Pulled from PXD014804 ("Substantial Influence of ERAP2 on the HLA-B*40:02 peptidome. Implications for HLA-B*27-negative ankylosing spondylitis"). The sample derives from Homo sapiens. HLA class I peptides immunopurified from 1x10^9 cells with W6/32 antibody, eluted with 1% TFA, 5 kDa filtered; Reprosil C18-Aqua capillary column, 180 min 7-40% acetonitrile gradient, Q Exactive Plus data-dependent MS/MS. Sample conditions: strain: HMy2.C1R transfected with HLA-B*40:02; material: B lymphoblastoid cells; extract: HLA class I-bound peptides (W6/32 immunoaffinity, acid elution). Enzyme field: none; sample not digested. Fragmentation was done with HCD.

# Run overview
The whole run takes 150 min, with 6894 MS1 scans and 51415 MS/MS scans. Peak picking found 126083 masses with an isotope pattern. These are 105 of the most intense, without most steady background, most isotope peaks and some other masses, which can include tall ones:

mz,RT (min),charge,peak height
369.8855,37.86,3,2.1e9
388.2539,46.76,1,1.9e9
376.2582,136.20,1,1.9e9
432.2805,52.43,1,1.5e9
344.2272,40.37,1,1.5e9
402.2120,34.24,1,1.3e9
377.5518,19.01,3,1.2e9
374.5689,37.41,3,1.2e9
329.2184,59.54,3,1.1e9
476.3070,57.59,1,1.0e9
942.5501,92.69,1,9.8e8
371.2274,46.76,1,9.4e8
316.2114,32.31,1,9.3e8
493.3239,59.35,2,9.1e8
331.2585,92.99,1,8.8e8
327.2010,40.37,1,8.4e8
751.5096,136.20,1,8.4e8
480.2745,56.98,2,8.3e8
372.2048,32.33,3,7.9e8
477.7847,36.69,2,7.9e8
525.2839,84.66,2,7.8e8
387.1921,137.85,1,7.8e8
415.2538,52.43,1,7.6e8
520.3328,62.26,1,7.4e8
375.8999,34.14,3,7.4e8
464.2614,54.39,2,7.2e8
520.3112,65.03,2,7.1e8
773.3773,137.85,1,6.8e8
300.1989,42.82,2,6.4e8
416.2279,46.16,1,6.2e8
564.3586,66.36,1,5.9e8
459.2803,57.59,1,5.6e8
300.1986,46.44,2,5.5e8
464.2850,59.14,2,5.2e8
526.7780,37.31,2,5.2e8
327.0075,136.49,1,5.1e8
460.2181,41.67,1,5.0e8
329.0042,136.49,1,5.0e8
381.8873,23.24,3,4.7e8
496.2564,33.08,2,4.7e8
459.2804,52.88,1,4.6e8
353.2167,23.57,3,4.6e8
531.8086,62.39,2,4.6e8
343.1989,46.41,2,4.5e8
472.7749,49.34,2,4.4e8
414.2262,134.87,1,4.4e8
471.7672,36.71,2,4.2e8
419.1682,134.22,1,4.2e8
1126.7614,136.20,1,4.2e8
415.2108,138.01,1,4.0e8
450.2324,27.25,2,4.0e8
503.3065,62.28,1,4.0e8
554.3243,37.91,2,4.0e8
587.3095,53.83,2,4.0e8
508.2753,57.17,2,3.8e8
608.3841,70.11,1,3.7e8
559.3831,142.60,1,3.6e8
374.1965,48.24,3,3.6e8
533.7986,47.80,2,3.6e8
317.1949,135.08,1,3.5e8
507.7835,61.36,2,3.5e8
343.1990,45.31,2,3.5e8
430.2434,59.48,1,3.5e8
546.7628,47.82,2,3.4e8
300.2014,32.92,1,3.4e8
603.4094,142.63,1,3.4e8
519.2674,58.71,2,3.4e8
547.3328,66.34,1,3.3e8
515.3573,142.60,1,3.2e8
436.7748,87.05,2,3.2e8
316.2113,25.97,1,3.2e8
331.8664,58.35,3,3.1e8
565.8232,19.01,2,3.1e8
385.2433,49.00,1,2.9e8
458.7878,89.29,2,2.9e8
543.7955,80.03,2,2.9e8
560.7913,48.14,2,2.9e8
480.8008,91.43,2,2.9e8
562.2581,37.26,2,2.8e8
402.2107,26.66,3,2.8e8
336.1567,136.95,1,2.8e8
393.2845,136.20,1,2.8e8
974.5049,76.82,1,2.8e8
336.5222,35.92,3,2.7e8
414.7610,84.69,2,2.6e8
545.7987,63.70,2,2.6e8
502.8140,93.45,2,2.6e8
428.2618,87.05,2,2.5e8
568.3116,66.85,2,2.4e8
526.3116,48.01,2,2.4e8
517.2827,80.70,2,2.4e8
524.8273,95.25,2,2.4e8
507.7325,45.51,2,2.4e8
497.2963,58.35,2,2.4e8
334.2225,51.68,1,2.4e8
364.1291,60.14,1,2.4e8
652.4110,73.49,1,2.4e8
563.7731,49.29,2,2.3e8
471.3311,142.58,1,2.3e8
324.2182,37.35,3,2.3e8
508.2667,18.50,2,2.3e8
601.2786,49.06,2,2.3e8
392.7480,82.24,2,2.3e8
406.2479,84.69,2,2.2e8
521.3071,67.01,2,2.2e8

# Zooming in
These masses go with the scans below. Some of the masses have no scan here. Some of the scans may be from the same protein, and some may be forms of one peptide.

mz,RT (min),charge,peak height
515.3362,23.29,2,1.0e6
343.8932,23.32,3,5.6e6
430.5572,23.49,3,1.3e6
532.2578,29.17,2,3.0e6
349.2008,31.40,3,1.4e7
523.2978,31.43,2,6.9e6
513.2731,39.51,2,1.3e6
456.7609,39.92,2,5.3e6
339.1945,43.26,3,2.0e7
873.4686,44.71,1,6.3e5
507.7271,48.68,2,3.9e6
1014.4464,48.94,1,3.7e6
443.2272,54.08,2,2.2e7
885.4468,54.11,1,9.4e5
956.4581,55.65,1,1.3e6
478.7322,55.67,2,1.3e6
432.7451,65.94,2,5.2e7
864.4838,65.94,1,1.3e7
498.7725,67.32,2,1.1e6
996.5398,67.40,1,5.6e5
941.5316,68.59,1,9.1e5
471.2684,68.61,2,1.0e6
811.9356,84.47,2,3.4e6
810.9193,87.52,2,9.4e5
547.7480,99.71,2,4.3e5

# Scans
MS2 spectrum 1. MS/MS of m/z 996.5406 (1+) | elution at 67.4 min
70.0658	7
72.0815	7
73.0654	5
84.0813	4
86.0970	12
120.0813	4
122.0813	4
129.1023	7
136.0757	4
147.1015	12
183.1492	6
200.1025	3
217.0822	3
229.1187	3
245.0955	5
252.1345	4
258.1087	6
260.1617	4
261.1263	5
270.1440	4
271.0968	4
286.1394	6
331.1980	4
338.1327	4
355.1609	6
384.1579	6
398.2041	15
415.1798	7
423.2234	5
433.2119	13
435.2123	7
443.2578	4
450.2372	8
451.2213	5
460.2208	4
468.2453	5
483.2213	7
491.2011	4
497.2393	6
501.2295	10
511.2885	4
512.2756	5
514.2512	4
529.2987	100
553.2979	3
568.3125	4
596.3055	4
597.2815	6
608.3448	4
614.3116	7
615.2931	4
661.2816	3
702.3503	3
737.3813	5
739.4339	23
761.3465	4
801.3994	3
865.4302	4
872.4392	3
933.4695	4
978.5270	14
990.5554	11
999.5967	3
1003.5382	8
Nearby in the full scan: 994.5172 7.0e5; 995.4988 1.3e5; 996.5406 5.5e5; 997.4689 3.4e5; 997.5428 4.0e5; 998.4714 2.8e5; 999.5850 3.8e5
Possible identities:
1) QEPIPTAQL (prob. 0.98)
Peak identities:
y2 260.16
y3 331.20
y5 529.30
y7 739.43
b2 258.11
b3 355.16
b4 468.25
b7 737.38
y5-H2O 511.29
y5-NH3 512.28
b4-H2O 450.24
b4-NH3 451.22
p-H2O 978.53
int. AQ 200.10
int. PTA-H2O 252.13
int. PTA 270.14
int. PTAQ 398.20
int. PIPTAQ 608.34
imm(P) 70.07
imm(L/I) 86.10
Likely also present: AETAGAIM[+15.9949]AF (1+), giving y3 384.16, y4 497.24, b6 501.23, b7 614.31, b8 761.35

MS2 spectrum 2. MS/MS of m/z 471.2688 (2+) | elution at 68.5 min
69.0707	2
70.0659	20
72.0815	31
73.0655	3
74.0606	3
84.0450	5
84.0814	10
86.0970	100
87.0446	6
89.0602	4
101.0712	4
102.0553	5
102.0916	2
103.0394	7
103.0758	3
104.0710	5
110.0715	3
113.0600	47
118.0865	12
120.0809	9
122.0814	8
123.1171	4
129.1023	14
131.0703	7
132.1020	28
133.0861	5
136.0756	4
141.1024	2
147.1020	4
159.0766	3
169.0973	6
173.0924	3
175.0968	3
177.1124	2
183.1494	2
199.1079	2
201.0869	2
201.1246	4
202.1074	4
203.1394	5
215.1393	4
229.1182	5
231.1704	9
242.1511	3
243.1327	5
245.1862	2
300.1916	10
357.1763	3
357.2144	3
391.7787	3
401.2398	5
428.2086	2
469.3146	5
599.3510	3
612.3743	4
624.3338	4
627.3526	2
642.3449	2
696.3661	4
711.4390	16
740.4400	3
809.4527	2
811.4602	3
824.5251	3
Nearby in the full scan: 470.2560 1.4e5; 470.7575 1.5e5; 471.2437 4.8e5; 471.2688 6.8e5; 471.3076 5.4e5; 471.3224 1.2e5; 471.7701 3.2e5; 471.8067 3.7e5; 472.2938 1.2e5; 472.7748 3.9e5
Possible identities:
1) VEQALTPAL (prob. 0.99)
Peak identities:
y1 132.10
y2 203.14
y3 300.19
y4 401.24
b2 229.12
b3 357.18
b6 642.34
b6-H2O 624.33
a2 201.12
int. PA-CO 141.10
int. PA 169.10
int. TP 199.11
int. LT 215.14
imm(P) 70.07
imm(V) 72.08
imm(T) 74.06
imm(E-H2O) 84.05
imm(L/I) 86.10
imm(Q) 101.07
imm(E) 102.06

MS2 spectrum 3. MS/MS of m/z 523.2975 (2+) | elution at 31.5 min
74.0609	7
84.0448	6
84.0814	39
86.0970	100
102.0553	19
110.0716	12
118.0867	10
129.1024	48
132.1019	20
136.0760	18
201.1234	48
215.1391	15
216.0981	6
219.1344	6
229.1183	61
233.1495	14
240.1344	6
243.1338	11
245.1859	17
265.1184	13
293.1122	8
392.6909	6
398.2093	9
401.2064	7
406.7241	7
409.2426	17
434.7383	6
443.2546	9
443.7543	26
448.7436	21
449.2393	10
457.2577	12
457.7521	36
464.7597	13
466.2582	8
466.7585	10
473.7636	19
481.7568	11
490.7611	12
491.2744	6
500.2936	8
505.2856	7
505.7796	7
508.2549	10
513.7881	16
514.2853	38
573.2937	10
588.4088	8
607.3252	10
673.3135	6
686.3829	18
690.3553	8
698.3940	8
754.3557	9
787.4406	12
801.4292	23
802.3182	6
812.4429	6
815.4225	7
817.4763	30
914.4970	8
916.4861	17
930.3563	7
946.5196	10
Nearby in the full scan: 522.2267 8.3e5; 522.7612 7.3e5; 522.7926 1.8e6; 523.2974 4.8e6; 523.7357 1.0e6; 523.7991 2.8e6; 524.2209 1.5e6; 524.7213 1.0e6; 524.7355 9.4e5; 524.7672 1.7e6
Possible identities:
1) VENDKSKIL (prob. 0.99)
Peak identities:
y1 132.10
y2 245.19
y5 588.41
y7 817.48
y7^2 409.24
y8 946.52
y8^2 473.76
b2 229.12
b6 673.31
b7^2 401.21
b8 914.50
b8^2 457.75
y8-H2O^2 464.76
b7-NH3^2 392.69
b8-H2O^2 448.74
b8-NH3^2 449.24
a2 201.12
imm(E-H2O) 84.04
imm(K-NH3) 84.08
imm(L/I) 86.10
imm(E) 102.06

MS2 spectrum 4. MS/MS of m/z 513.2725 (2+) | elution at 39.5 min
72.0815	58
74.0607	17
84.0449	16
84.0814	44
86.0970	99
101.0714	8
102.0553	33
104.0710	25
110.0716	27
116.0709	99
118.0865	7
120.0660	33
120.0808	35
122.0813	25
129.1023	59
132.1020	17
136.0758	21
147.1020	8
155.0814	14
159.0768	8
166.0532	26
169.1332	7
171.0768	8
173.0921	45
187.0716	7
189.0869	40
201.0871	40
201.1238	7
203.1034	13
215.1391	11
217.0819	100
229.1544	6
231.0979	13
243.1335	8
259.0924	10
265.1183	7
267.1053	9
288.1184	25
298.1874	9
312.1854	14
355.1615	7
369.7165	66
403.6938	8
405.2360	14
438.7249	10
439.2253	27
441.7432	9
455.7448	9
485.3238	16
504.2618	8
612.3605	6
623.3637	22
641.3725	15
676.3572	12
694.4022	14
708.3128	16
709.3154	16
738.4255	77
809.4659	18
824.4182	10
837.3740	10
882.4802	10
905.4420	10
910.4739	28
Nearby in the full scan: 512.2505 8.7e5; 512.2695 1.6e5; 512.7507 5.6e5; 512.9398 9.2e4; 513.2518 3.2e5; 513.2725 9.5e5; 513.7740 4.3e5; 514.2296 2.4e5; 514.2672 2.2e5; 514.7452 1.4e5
Possible identities:
1) SEAPGQRALP (prob. 0.99)
Peak identities:
y1 116.07
y2 229.15
y6 641.37
y7 738.43
y7^2 369.72
y8 809.47
y8^2 405.24
b2 217.08
b3 288.12
b9 910.47
b9^2 455.74
a2 189.09
a9 882.48
p-H2O^2 504.26
int. PG 155.08
int. EA-CO 173.09
int. EA 201.09
int. EAPG 355.16
int. PGQRAL 623.36
imm(E-H2O) 84.04
imm(L/I) 86.10
imm(Q) 101.07
imm(E) 102.06

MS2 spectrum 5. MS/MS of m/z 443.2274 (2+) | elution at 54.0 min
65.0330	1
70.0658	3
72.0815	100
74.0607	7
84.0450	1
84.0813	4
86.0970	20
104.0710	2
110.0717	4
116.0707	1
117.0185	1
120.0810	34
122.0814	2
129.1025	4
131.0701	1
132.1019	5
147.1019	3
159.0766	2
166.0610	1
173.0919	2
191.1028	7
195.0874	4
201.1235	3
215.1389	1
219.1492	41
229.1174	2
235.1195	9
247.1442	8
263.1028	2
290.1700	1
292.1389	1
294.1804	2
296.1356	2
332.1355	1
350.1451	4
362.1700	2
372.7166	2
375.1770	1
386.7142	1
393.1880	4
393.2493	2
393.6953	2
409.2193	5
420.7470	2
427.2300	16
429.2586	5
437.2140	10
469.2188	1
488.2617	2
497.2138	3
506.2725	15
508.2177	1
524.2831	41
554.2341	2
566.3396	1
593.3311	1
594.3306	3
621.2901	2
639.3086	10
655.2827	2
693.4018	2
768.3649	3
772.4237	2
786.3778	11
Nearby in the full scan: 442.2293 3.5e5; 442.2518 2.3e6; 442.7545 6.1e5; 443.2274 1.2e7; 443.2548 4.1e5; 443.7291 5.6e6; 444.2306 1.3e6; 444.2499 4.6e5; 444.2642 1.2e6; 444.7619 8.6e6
Possible identities:
1) VFDPHGTL (prob. 0.99)
Peak identities:
y1 132.10
y3 290.17
y4 427.23
y5 524.28
y6 639.31
y7 786.38
y7^2 393.70
b2 247.14
b3 362.17
y2-H2O 215.14
y4-H2O 409.22
y5-H2O 506.27
y7-H2O 768.36
a2 219.15
int. GT 159.08
int. HG 195.09
int. PH 235.12
int. FD 263.10
int. PHG 292.14
int. HGT 296.14
int. DPH 350.15
int. PHGT 393.19
int. FDPH 497.21
imm(P) 70.07
imm(V) 72.08
imm(T) 74.06
imm(L/I) 86.10
imm(H) 110.07
imm(F) 120.08

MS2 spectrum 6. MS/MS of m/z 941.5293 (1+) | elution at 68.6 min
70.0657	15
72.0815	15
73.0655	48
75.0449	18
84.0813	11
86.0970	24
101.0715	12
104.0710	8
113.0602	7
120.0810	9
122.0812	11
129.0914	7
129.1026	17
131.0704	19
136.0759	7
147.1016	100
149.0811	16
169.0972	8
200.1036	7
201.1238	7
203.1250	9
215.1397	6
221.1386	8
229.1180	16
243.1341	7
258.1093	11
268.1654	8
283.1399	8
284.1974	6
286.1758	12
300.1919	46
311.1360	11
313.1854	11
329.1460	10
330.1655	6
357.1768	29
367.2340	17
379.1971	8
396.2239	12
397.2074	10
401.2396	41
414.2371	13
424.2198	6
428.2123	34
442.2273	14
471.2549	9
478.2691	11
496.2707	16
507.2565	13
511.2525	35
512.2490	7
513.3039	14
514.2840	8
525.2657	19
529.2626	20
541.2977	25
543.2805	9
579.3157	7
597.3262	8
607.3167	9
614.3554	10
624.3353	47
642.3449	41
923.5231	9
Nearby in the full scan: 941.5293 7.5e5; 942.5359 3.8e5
Same neutral mass as scan 2, at another charge and at about the same time. Recurring here: that scan's b2, b3, b6, y3 and y4.
Possible identities:
1) VEQALTPAL (prob. 0.95)
Peak identities:
y3 300.19
y4 401.24
b2 229.12
b3 357.18
b4 428.21
b5 541.30
b6 642.34
b6-H2O 624.34
a2 201.12
a5 513.30
p-H2O 923.52
int. ALT-H2O 268.17
int. ALT 286.18
int. EQA-H2O 311.14
int. QAL 313.19
int. EQA 329.15
int. QALT 414.24
int. EQAL 442.23
imm(P) 70.07
imm(V) 72.08
imm(L/I) 86.10
imm(Q) 101.07

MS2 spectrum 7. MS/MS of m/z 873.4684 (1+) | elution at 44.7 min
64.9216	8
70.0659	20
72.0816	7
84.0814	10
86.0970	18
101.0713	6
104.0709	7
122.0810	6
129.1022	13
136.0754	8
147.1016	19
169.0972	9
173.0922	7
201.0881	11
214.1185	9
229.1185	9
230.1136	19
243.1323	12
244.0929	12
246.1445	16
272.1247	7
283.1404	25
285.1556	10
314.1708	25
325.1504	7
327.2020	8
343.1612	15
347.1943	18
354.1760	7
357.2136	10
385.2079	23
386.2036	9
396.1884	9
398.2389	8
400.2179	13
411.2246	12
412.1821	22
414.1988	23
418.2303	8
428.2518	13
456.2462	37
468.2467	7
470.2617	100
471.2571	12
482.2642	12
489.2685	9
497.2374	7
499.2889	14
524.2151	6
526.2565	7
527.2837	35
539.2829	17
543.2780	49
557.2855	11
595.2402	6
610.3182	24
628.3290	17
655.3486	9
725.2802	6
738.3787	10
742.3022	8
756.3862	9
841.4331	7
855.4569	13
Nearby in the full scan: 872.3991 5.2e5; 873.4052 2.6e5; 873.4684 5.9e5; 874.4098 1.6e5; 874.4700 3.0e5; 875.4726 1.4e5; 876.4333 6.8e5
Possible identities:
1) LEAAAATQV (prob. 0.98)
Peak identities:
y2 246.14
y3 347.19
y4 418.23
y5 489.27
b2 243.13
b3 314.17
b4 385.21
b5 456.25
b6 527.28
b7 628.33
b8 756.39
y4-H2O 400.22
y5-H2O 471.26
y6-NH3 543.28
b7-H2O 610.32
b8-H2O 738.38
a4 357.21
a5 428.25
a6 499.29
p-H2O 855.46
int. AAA 214.12
int. EAA 272.12
int. AAAA 285.16
int. EAAA 343.16
imm(V) 72.08
imm(L/I) 86.10
imm(Q) 101.07

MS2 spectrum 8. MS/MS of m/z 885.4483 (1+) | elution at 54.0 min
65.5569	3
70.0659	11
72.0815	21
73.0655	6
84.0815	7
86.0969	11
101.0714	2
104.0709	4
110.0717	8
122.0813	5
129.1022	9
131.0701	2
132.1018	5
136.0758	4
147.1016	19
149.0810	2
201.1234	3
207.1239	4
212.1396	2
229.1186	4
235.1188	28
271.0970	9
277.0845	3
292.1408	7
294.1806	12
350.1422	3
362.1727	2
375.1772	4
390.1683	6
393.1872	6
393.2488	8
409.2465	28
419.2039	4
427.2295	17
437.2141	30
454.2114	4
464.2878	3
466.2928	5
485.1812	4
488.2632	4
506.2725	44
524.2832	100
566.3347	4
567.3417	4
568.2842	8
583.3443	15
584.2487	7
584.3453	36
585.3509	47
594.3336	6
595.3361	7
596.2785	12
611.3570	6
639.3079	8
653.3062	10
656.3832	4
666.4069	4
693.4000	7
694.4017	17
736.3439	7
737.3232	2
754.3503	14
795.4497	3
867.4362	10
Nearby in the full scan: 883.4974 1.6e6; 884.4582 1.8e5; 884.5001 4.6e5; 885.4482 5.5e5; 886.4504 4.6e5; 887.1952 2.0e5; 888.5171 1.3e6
Same neutral mass as scan 5, at another charge and at about the same time. Shared peaks include scan 5's b3, y1, y4, y5 and y6.
Possible identities:
1) VFDPHGTL (prob. 0.99)
Peak identities:
y1 132.10
y4 427.23
y5 524.28
y6 639.31
b3 362.17
b5 596.28
b6 653.31
b7 754.35
y5-H2O 506.27
b7-H2O 736.34
a5 568.28
p-H2O 867.44
int. PHG 292.14
int. PHGT 393.19
imm(P) 70.07
imm(V) 72.08
imm(L/I) 86.10
imm(H) 110.07

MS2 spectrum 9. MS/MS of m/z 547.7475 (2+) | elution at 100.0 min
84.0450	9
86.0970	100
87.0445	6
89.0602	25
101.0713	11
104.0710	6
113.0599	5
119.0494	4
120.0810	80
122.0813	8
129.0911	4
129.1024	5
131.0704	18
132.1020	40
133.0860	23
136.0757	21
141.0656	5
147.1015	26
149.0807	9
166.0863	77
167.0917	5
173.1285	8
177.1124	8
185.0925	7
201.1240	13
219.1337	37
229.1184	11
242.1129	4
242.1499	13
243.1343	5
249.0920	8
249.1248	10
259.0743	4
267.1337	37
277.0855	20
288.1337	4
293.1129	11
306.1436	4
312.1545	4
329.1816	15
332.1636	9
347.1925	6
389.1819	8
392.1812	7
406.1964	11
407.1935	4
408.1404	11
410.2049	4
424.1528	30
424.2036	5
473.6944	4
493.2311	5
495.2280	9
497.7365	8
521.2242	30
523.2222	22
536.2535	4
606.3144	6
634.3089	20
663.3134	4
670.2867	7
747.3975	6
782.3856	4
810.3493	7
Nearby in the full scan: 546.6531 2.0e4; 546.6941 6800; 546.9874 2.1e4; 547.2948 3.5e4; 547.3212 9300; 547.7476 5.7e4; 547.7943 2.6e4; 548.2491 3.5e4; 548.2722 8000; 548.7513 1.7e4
Possible identities:
1) M[+15.9949]EFVFGTTF (prob. 0.99)
Peak identities:
y1 166.09
y2 267.13
b2 277.09
b3 424.15
b4 523.22
b5 670.29
y2-H2O 249.12
y4-H2O 407.19
b2-H2O 259.07
b6-CH4SO 663.31
b7-H2O 810.35
a2 249.09
a4 495.23
int. FGT-H2O 288.13
int. FGT 306.14
imm(E-H2O) 84.05
imm(F) 120.08
y1 M+1 167.09

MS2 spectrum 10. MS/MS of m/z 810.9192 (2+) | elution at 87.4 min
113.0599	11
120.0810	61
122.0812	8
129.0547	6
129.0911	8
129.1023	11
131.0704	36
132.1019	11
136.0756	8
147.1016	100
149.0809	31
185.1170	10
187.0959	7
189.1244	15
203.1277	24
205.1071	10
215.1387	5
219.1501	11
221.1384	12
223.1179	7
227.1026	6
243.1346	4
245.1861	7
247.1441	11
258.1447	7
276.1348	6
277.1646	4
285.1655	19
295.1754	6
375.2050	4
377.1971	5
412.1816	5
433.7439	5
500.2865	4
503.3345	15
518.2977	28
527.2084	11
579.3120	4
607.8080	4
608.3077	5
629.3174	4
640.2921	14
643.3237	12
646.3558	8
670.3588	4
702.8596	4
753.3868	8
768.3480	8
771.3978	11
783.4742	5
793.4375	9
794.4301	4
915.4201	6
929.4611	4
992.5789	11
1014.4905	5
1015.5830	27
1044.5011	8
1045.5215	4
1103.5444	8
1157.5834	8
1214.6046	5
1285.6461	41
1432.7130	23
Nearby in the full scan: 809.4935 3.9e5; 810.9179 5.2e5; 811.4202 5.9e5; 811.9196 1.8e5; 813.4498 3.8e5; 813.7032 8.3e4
Possible identities:
1) KEFLPEGQDIGAFVA (prob. 0.99)
Peak identities:
y2 189.12
y11 1103.54
b2 258.14
b4 518.30
b9 1044.50
b10 1157.58
b11 1214.60
b11^2 607.81
b12 1285.65
b12^2 643.32
b13 1432.71
b4-H2O 500.29
int. GAF 276.13
int. GAFV 375.21
int. PEGQ 412.18
int. PEGQD 527.21
int. PEGQDI 640.29
imm(F) 120.08
b11^2 M+1 608.31

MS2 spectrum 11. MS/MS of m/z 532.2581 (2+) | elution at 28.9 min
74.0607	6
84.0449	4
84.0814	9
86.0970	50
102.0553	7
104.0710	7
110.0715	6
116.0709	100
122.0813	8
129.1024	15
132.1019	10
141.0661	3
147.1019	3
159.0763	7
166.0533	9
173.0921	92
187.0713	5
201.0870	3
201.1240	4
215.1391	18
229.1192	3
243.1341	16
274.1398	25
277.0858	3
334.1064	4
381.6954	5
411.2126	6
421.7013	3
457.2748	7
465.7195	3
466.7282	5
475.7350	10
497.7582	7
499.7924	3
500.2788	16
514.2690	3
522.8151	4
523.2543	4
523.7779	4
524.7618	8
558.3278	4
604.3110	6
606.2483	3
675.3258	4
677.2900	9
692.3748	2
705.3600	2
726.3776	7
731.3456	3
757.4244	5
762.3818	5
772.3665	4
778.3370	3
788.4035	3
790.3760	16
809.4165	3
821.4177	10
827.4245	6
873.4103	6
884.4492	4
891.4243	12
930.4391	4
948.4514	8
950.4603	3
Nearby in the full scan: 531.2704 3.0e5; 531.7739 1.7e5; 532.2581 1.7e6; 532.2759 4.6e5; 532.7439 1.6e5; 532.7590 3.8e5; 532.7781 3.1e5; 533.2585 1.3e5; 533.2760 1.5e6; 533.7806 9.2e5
Possible identities:
1) GEM[+15.9949]KGSAITGP (prob. 0.99)
Peak identities:
y1 116.07
y2 173.09
y3 274.14
b2 187.07
b3 334.11
b7 677.29
b8 790.38
b9 891.42
b10 948.45
b8-CH4SO 726.38
b8-H2O 772.37
b9-CH4SO 827.42
b9-H2O 873.41
b10-CH4SO 884.45
b10-H2O 930.44
b10-H2O^2 465.72
a2 159.08
a8 762.38
p-H2O^2 523.25
int. IT 215.14
int. EM[+15.9949] 277.09
imm(T) 74.06
imm(E-H2O) 84.04
imm(K-NH3) 84.08
imm(L/I) 86.10
imm(E) 102.06

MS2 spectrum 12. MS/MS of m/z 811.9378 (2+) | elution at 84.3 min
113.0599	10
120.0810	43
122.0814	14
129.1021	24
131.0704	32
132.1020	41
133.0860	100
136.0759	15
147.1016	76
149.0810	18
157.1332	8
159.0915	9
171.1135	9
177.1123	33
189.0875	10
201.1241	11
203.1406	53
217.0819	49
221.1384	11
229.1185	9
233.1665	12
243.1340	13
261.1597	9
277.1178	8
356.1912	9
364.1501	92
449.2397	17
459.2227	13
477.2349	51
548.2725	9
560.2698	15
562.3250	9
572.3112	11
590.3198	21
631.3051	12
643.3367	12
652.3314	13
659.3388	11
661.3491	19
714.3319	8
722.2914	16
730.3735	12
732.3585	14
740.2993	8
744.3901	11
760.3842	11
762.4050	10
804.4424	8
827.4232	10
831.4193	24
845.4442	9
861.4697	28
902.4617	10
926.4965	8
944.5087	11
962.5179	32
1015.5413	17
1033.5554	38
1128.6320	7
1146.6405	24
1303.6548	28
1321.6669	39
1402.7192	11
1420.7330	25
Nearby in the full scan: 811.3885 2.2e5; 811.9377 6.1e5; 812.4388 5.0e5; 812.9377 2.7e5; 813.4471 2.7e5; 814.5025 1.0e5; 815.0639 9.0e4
Possible identities:
1) SEFILATGSADKTVAL (prob. 0.99)
Peak identities:
y1 132.10
y2 203.14
y8 804.44
y9 861.47
y10 962.52
y11 1033.56
y12 1146.64
b2 217.08
b3 364.15
b4 477.23
b5 590.32
b7 762.41
b13 1321.67
b14 1420.73
y10-H2O 944.51
y11-H2O 1015.54
y12-H2O 1128.63
b4-H2O 459.22
b5-H2O 572.31
b7-H2O 744.39
b13-H2O 1303.65
b13-H2O^2 652.33
b14-H2O 1402.72
a2 189.09
a4 449.24
a5 562.33
int. VA 171.11
int. TV 201.12
int. FI-CO 233.17
int. FI 261.16
int. EF 277.12
imm(F) 120.08

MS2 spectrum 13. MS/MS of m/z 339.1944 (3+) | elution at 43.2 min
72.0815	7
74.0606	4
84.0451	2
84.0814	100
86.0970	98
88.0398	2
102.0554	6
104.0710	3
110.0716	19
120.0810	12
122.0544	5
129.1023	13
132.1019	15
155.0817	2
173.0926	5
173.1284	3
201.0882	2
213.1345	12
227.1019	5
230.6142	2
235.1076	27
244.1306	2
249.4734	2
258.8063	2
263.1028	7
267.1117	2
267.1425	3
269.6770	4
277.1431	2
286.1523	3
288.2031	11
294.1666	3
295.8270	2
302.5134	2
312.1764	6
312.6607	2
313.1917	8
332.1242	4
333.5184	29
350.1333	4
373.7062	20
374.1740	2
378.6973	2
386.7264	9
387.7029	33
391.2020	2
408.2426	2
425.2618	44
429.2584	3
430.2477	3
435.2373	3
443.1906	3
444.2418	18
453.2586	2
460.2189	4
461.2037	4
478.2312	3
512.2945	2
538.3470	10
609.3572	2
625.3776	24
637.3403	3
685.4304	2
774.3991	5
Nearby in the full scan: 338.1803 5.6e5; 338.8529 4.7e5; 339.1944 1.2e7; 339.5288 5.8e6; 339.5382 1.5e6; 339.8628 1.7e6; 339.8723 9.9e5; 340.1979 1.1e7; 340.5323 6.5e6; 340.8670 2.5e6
Possible identities:
1) KDFSIHRL (prob. 0.99)
Peak identities:
y1 132.10
y2 288.20
y3 425.26
y3^2 213.13
y4 538.35
y4^2 269.68
y5 625.38
y5^2 313.19
y6^2 386.73
y7^2 444.24
b2 244.13
b3 391.20
b4 478.23
y7-H2O^2 435.24
b2-NH3 227.10
b3-NH3 374.17
b4-H2O 460.22
b4-NH3 461.20
b4-H2O^2 230.61
p-NH3^3 333.52
int. FS 235.11
int. DF 263.10
int. HR 294.17
int. DFS-H2O 332.12
int. DFS 350.13
imm(K-NH3) 84.08
imm(L/I) 86.10
imm(D) 88.04
imm(H) 110.07
imm(F) 120.08

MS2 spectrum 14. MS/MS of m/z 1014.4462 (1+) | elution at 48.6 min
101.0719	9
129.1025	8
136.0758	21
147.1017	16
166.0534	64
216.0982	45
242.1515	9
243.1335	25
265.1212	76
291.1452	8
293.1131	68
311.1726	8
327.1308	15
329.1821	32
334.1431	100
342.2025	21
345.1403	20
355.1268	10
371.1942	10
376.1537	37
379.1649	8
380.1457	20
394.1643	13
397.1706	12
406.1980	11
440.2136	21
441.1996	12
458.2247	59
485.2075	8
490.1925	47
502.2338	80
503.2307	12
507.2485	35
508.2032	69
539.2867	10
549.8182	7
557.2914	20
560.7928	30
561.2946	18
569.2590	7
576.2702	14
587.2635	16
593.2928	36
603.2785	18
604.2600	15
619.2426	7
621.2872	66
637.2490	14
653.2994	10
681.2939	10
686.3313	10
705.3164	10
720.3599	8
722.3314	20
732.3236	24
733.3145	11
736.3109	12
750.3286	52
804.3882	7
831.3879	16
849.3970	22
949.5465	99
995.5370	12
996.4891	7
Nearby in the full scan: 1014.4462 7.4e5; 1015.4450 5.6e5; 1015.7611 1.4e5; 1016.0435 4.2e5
Possible identities:
1) YESQIEVM[+15.9949] (prob. 0.99)
Peak identities:
y1 166.05
y2 265.12
y3 394.16
y4 507.25
y6 722.33
b2 293.11
b3 380.15
b4 508.20
b5 621.29
b6 750.33
b7 849.40
y3-H2O 376.15
y6-NH3 705.32
b4-H2O 490.19
b5-H2O 603.28
b5-NH3 604.26
b6-H2O 732.32
b7-H2O 831.39
a5 593.29
int. SQ 216.10
int. QI 242.15
int. IE 243.13
int. SQI-H2O 311.17
int. ESQ-H2O 327.13
int. SQI 329.18
int. IEV 342.20
int. ESQ 345.14
int. QIE 371.19
int. ESQI 458.22
imm(Q) 101.07
imm(Y) 136.08

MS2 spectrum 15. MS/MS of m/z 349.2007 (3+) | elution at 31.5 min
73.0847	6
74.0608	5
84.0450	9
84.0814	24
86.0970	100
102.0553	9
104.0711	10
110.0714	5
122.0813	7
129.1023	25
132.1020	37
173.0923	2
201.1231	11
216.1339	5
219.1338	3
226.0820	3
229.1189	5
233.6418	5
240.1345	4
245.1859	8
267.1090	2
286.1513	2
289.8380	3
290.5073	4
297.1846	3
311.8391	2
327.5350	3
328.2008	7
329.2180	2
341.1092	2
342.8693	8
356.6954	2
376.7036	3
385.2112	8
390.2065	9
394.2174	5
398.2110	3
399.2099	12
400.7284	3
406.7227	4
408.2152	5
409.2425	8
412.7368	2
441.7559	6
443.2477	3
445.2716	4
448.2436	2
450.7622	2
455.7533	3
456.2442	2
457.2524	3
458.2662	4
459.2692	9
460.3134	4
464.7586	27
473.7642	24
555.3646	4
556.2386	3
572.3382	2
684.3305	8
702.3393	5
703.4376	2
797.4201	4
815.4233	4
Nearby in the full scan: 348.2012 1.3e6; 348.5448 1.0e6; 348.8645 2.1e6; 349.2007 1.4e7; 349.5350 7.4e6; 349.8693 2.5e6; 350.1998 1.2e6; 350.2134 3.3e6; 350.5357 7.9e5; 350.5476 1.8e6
The same neutral mass as scan 3, in a different charge state and at about the same time. Recurring here: that scan's b2, y1, y2, y7^2 and y8^2.
Possible identities:
1) VENDKSKIL (prob. 0.99)
Peak identities:
y1 132.10
y2 245.19
y4 460.31
y6 703.44
y7^2 409.24
y8^2 473.76
b2 229.12
y7-NH3^2 400.73
y8-H2O^2 464.76
a2 201.12
int. KS 216.13
int. SKI 329.22
imm(E-H2O) 84.05
imm(K-NH3) 84.08
imm(L/I) 86.10
imm(E) 102.06

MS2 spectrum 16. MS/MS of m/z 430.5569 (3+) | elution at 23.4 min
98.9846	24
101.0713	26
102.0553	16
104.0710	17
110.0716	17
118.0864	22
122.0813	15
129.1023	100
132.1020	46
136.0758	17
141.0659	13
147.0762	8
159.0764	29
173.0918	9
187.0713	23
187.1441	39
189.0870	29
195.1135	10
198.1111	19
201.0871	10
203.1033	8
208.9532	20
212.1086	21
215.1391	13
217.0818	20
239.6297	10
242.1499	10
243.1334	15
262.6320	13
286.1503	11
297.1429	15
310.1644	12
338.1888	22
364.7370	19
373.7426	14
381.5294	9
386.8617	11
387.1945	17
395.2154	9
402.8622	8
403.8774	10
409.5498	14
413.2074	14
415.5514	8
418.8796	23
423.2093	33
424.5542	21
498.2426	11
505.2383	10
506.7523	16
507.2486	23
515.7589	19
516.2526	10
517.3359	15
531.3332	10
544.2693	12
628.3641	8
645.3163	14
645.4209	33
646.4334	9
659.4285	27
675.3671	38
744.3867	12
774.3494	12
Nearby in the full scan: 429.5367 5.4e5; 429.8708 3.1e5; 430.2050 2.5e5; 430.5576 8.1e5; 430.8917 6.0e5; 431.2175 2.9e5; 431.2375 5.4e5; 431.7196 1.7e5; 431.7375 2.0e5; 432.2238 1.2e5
Possible identities:
1) REHTSYKQQL (prob. 0.99)
Peak identities:
y1 132.10
b2 286.15
b3 423.21
b3^2 212.11
b4^2 262.63
b6 774.35
b8^2 515.76
y2-H2O 242.15
y2-NH3 243.13
b3-H2O^2 203.10
b5-H2O^2 297.14
b8-H2O^2 506.75
b8-NH3^2 507.25
a3 395.22
p-H2O^3 424.55
imm(Q) 101.07
imm(E) 102.06
imm(H) 110.07
imm(Y) 136.08

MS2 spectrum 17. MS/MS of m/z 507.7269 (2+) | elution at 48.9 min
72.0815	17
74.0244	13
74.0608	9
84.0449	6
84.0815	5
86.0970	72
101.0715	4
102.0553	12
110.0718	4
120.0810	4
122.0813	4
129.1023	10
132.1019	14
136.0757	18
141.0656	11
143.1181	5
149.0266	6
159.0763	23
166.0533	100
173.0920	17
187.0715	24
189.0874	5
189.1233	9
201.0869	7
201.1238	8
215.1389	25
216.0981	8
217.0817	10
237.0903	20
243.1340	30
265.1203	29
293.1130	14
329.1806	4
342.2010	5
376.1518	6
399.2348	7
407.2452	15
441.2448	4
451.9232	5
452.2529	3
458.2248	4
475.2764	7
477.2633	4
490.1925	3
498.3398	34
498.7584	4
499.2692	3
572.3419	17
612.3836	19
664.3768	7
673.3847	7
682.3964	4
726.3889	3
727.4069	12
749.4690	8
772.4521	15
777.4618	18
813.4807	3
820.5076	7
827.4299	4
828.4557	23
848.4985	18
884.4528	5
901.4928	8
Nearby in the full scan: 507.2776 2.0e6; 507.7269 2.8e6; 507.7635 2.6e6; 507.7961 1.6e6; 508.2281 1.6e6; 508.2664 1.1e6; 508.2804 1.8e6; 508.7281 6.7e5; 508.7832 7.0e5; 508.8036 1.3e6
Same neutral mass as scan 14, in a different charge state and at about the same time. Shared peaks include that scan's b2, y1 and y2.
Possible identities:
1) YESQIEVM[+15.9949] (prob. 0.90)
Peak identities:
y1 166.05
y2 265.12
b2 293.11
y2-CH4SO 201.12
y3-H2O 376.15
b4-H2O 490.19
int. SQI 329.18
int. IEV 342.20
int. ESQI 458.22
imm(V) 72.08
imm(E-H2O) 84.04
imm(L/I) 86.10
imm(Q) 101.07
imm(E) 102.06
imm(Y) 136.08
Likely also present: LERPPALAM[+15.9949] (2+), giving y2 237.09, b2 243.13, b3 399.23, b6 664.38, b7 777.46, b8 848.50

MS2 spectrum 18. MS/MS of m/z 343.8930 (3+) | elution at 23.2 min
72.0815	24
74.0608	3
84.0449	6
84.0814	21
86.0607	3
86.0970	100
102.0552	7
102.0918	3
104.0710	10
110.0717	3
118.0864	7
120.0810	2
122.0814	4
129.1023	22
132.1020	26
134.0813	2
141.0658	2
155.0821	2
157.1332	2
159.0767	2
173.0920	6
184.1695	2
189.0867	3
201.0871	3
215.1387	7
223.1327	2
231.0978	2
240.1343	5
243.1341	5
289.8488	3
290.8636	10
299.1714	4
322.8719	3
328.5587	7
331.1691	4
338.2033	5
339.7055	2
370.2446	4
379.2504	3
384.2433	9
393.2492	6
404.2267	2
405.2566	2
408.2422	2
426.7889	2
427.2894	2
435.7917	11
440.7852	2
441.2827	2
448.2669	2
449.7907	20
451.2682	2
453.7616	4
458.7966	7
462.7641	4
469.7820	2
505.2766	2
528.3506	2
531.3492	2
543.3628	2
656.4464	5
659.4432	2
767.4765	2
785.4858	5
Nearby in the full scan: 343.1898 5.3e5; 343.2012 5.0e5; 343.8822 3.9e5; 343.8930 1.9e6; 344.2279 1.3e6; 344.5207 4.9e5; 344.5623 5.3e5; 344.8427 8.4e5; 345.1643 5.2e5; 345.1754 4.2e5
Possible identities:
1) LEKKSKAII (prob. 0.99)
Peak identities:
y1 132.10
y5 531.35
y6 659.44
y8^2 458.80
b2 243.13
b7 785.49
b7^2 393.25
b8^2 449.79
y4-NH3 427.29
b7-H2O 767.48
b7-H2O^2 384.24
b8-H2O^2 440.79
b8-NH3^2 441.28
a2 215.14
imm(E-H2O) 84.04
imm(K-NH3) 84.08
imm(L/I) 86.10
imm(E) 102.06

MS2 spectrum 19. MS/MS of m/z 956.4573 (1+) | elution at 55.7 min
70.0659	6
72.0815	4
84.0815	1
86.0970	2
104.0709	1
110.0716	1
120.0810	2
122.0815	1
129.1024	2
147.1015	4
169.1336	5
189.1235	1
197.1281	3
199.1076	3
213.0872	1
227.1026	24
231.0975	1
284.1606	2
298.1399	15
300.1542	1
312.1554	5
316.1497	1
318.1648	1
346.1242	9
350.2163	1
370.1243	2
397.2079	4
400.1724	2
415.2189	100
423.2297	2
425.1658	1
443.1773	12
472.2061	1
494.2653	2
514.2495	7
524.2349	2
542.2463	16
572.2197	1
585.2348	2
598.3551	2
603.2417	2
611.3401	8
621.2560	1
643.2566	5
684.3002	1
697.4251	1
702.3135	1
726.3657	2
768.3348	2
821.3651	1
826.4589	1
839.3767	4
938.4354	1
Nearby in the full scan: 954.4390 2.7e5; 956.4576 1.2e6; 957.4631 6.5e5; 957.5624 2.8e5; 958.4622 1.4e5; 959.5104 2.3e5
Possible identities:
1) TEDPVPEAV (prob. 0.99)
Peak identities:
y2 189.12
y3 318.16
y4 415.22
y6 611.34
y7 726.37
b2 231.10
b3 346.12
b4 443.18
b5 542.25
b7 768.33
b8 839.38
y3-H2O 300.15
y4-H2O 397.21
b4-H2O 425.17
b5-H2O 524.23
b8-H2O 821.37
a5 514.25
int. PV-CO 169.13
int. PV 197.13
int. PE-CO 199.11
int. DP 213.09
int. PE 227.10
int. PEA 298.14
int. DPV 312.16
imm(P) 70.07
imm(V) 72.08

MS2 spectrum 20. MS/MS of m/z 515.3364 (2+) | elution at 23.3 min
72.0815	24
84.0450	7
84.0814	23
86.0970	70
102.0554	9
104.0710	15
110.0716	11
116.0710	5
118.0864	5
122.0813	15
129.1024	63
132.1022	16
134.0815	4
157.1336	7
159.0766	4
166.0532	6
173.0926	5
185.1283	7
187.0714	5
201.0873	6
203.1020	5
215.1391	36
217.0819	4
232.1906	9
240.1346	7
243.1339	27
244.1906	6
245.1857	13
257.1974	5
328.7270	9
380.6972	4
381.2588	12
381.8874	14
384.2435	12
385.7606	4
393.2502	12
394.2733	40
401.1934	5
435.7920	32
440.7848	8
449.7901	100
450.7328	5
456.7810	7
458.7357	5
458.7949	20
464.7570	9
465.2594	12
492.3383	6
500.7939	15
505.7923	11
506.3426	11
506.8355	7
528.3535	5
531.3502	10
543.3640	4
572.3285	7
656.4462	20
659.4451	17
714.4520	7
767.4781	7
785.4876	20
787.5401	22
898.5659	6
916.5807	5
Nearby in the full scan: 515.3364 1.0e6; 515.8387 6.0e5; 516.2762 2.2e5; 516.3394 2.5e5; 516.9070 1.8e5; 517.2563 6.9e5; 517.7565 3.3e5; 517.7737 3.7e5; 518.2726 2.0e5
The same neutral mass as scan 18, in a different charge state and at about the same time. Recurring here: scan 18's b2, b7, b7^2, b8^2, y1, y5, y6 and y8^2.
Possible identities:
1) LEKKSKAII (prob. 0.99)
Peak identities:
y1 132.10
y2 245.19
y5 531.35
y6 659.45
y7 787.54
y7^2 394.27
y8 916.58
y8^2 458.79
b2 243.13
b6 714.45
b7 785.49
b7^2 393.25
b8 898.57
b8^2 449.79
y7-NH3^2 385.76
b7-H2O 767.48
b7-H2O^2 384.24
b8-H2O^2 440.78
a2 215.14
int. AI-CO 157.13
int. AI 185.13
int. KK 257.20
imm(E-H2O) 84.05
imm(K-NH3) 84.08
imm(L/I) 86.10
imm(E) 102.06

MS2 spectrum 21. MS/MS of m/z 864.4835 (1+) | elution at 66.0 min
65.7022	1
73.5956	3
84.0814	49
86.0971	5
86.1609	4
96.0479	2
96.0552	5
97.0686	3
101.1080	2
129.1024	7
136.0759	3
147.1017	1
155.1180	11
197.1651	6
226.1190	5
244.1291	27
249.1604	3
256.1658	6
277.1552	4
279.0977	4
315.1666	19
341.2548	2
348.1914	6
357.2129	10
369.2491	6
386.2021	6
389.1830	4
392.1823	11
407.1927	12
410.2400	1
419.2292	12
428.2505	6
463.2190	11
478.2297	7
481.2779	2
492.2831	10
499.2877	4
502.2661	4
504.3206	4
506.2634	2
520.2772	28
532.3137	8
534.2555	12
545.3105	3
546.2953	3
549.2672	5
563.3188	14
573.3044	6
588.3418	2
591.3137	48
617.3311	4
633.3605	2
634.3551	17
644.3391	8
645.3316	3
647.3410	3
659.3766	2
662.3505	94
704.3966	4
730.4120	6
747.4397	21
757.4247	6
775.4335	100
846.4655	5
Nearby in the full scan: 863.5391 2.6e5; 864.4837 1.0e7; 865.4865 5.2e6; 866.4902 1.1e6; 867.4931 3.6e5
Possible identities:
1) KDYLAAIA (prob. 0.99)
Peak identities:
b2 244.13
b3 407.19
b4 520.28
b5 591.31
b6 662.35
b7 775.43
y3-H2O 256.17
b4-H2O 502.27
b5-H2O 573.30
b6-H2O 644.34
b7-H2O 757.42
a1 101.11
a4 492.28
a5 563.32
a6 634.36
a7 747.44
p-H2O 846.47
int. YL-CO 249.16
int. YL 277.16
int. DY 279.10
int. YLA 348.19
int. LAAI 369.25
int. DYL 392.18
int. YLAA 419.23
int. DYLA 463.22
imm(K-NH3) 84.08
imm(L/I) 86.10
imm(Y) 136.08

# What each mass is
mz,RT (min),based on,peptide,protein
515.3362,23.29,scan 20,LEKKSKAII,EIF4G1
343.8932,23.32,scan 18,LEKKSKAII,EIF4G1
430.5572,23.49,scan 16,REHTSYKQQL,SMC2
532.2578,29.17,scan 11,GEM[+15.9949]KGSAITGP,RPL23
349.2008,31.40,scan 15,VENDKSKIL,SMC2
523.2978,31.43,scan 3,VENDKSKIL,SMC2
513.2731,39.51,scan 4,SEAPGQRALP,EIF4G1
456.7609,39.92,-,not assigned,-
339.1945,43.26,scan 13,KDFSIHRL,RBBP4
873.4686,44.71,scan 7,LEAAAATQV,EIF4G1
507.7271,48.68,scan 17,YESQIEVM[+15.9949],SMC2
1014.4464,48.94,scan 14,YESQIEVM[+15.9949],SMC2
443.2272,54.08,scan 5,VFDPHGTL,SMC2
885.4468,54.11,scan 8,VFDPHGTL,SMC2
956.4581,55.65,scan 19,TEDPVPEAV,COMMD7
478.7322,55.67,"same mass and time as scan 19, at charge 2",TEDPVPEAV,COMMD7
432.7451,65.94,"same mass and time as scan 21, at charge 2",KDYLAAIA,PSMA2
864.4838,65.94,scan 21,KDYLAAIA,PSMA2
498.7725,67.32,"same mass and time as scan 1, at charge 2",QEPIPTAQL,PSMA2
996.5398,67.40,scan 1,QEPIPTAQL,PSMA2
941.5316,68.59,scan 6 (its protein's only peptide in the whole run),VEQALTPAL,IRF1 (rests on one peptide)
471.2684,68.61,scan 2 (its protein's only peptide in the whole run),VEQALTPAL,IRF1 (rests on one peptide)
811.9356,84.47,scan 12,SEFILATGSADKTVAL,RBBP4 (or a close relative)
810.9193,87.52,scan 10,KEFLPEGQDIGAFVA,EIF4G1
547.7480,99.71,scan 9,M[+15.9949]EFVFGTTF,SMC2

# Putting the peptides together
- Scans 1 and 21: 2 peptides of Proteasome subunit alpha type-2 (PSMA2, P25787). These scans cover residues 102-110 and 227-234 of its 234 residues.
- Scans 3, 5, 8, 9, 14, 15, 16 and 17: 5 peptides of Structural maintenance of chromosomes protein 2 (SMC2, O95347). These scans cover residues 620-628, 656-663, 831-840, 850-857 and 1008-1016 of its 1197 residues.
- Scans 4, 7, 10, 18 and 20: 4 peptides of Eukaryotic translation initiation factor 4 gamma 1 (EIF4G1, Q04637). These scans cover residues 499-507, 1242-1250, 1404-1418 and 1430-1439 of its 1599 residues.
- Scans 12 and 13: 2 peptides of Histone-binding protein RBBP4 (RBBP4, Q09028). These scans cover residues 59-66 and 285-300 of its 425 residues. 1 of the peptides could also come from a close relative.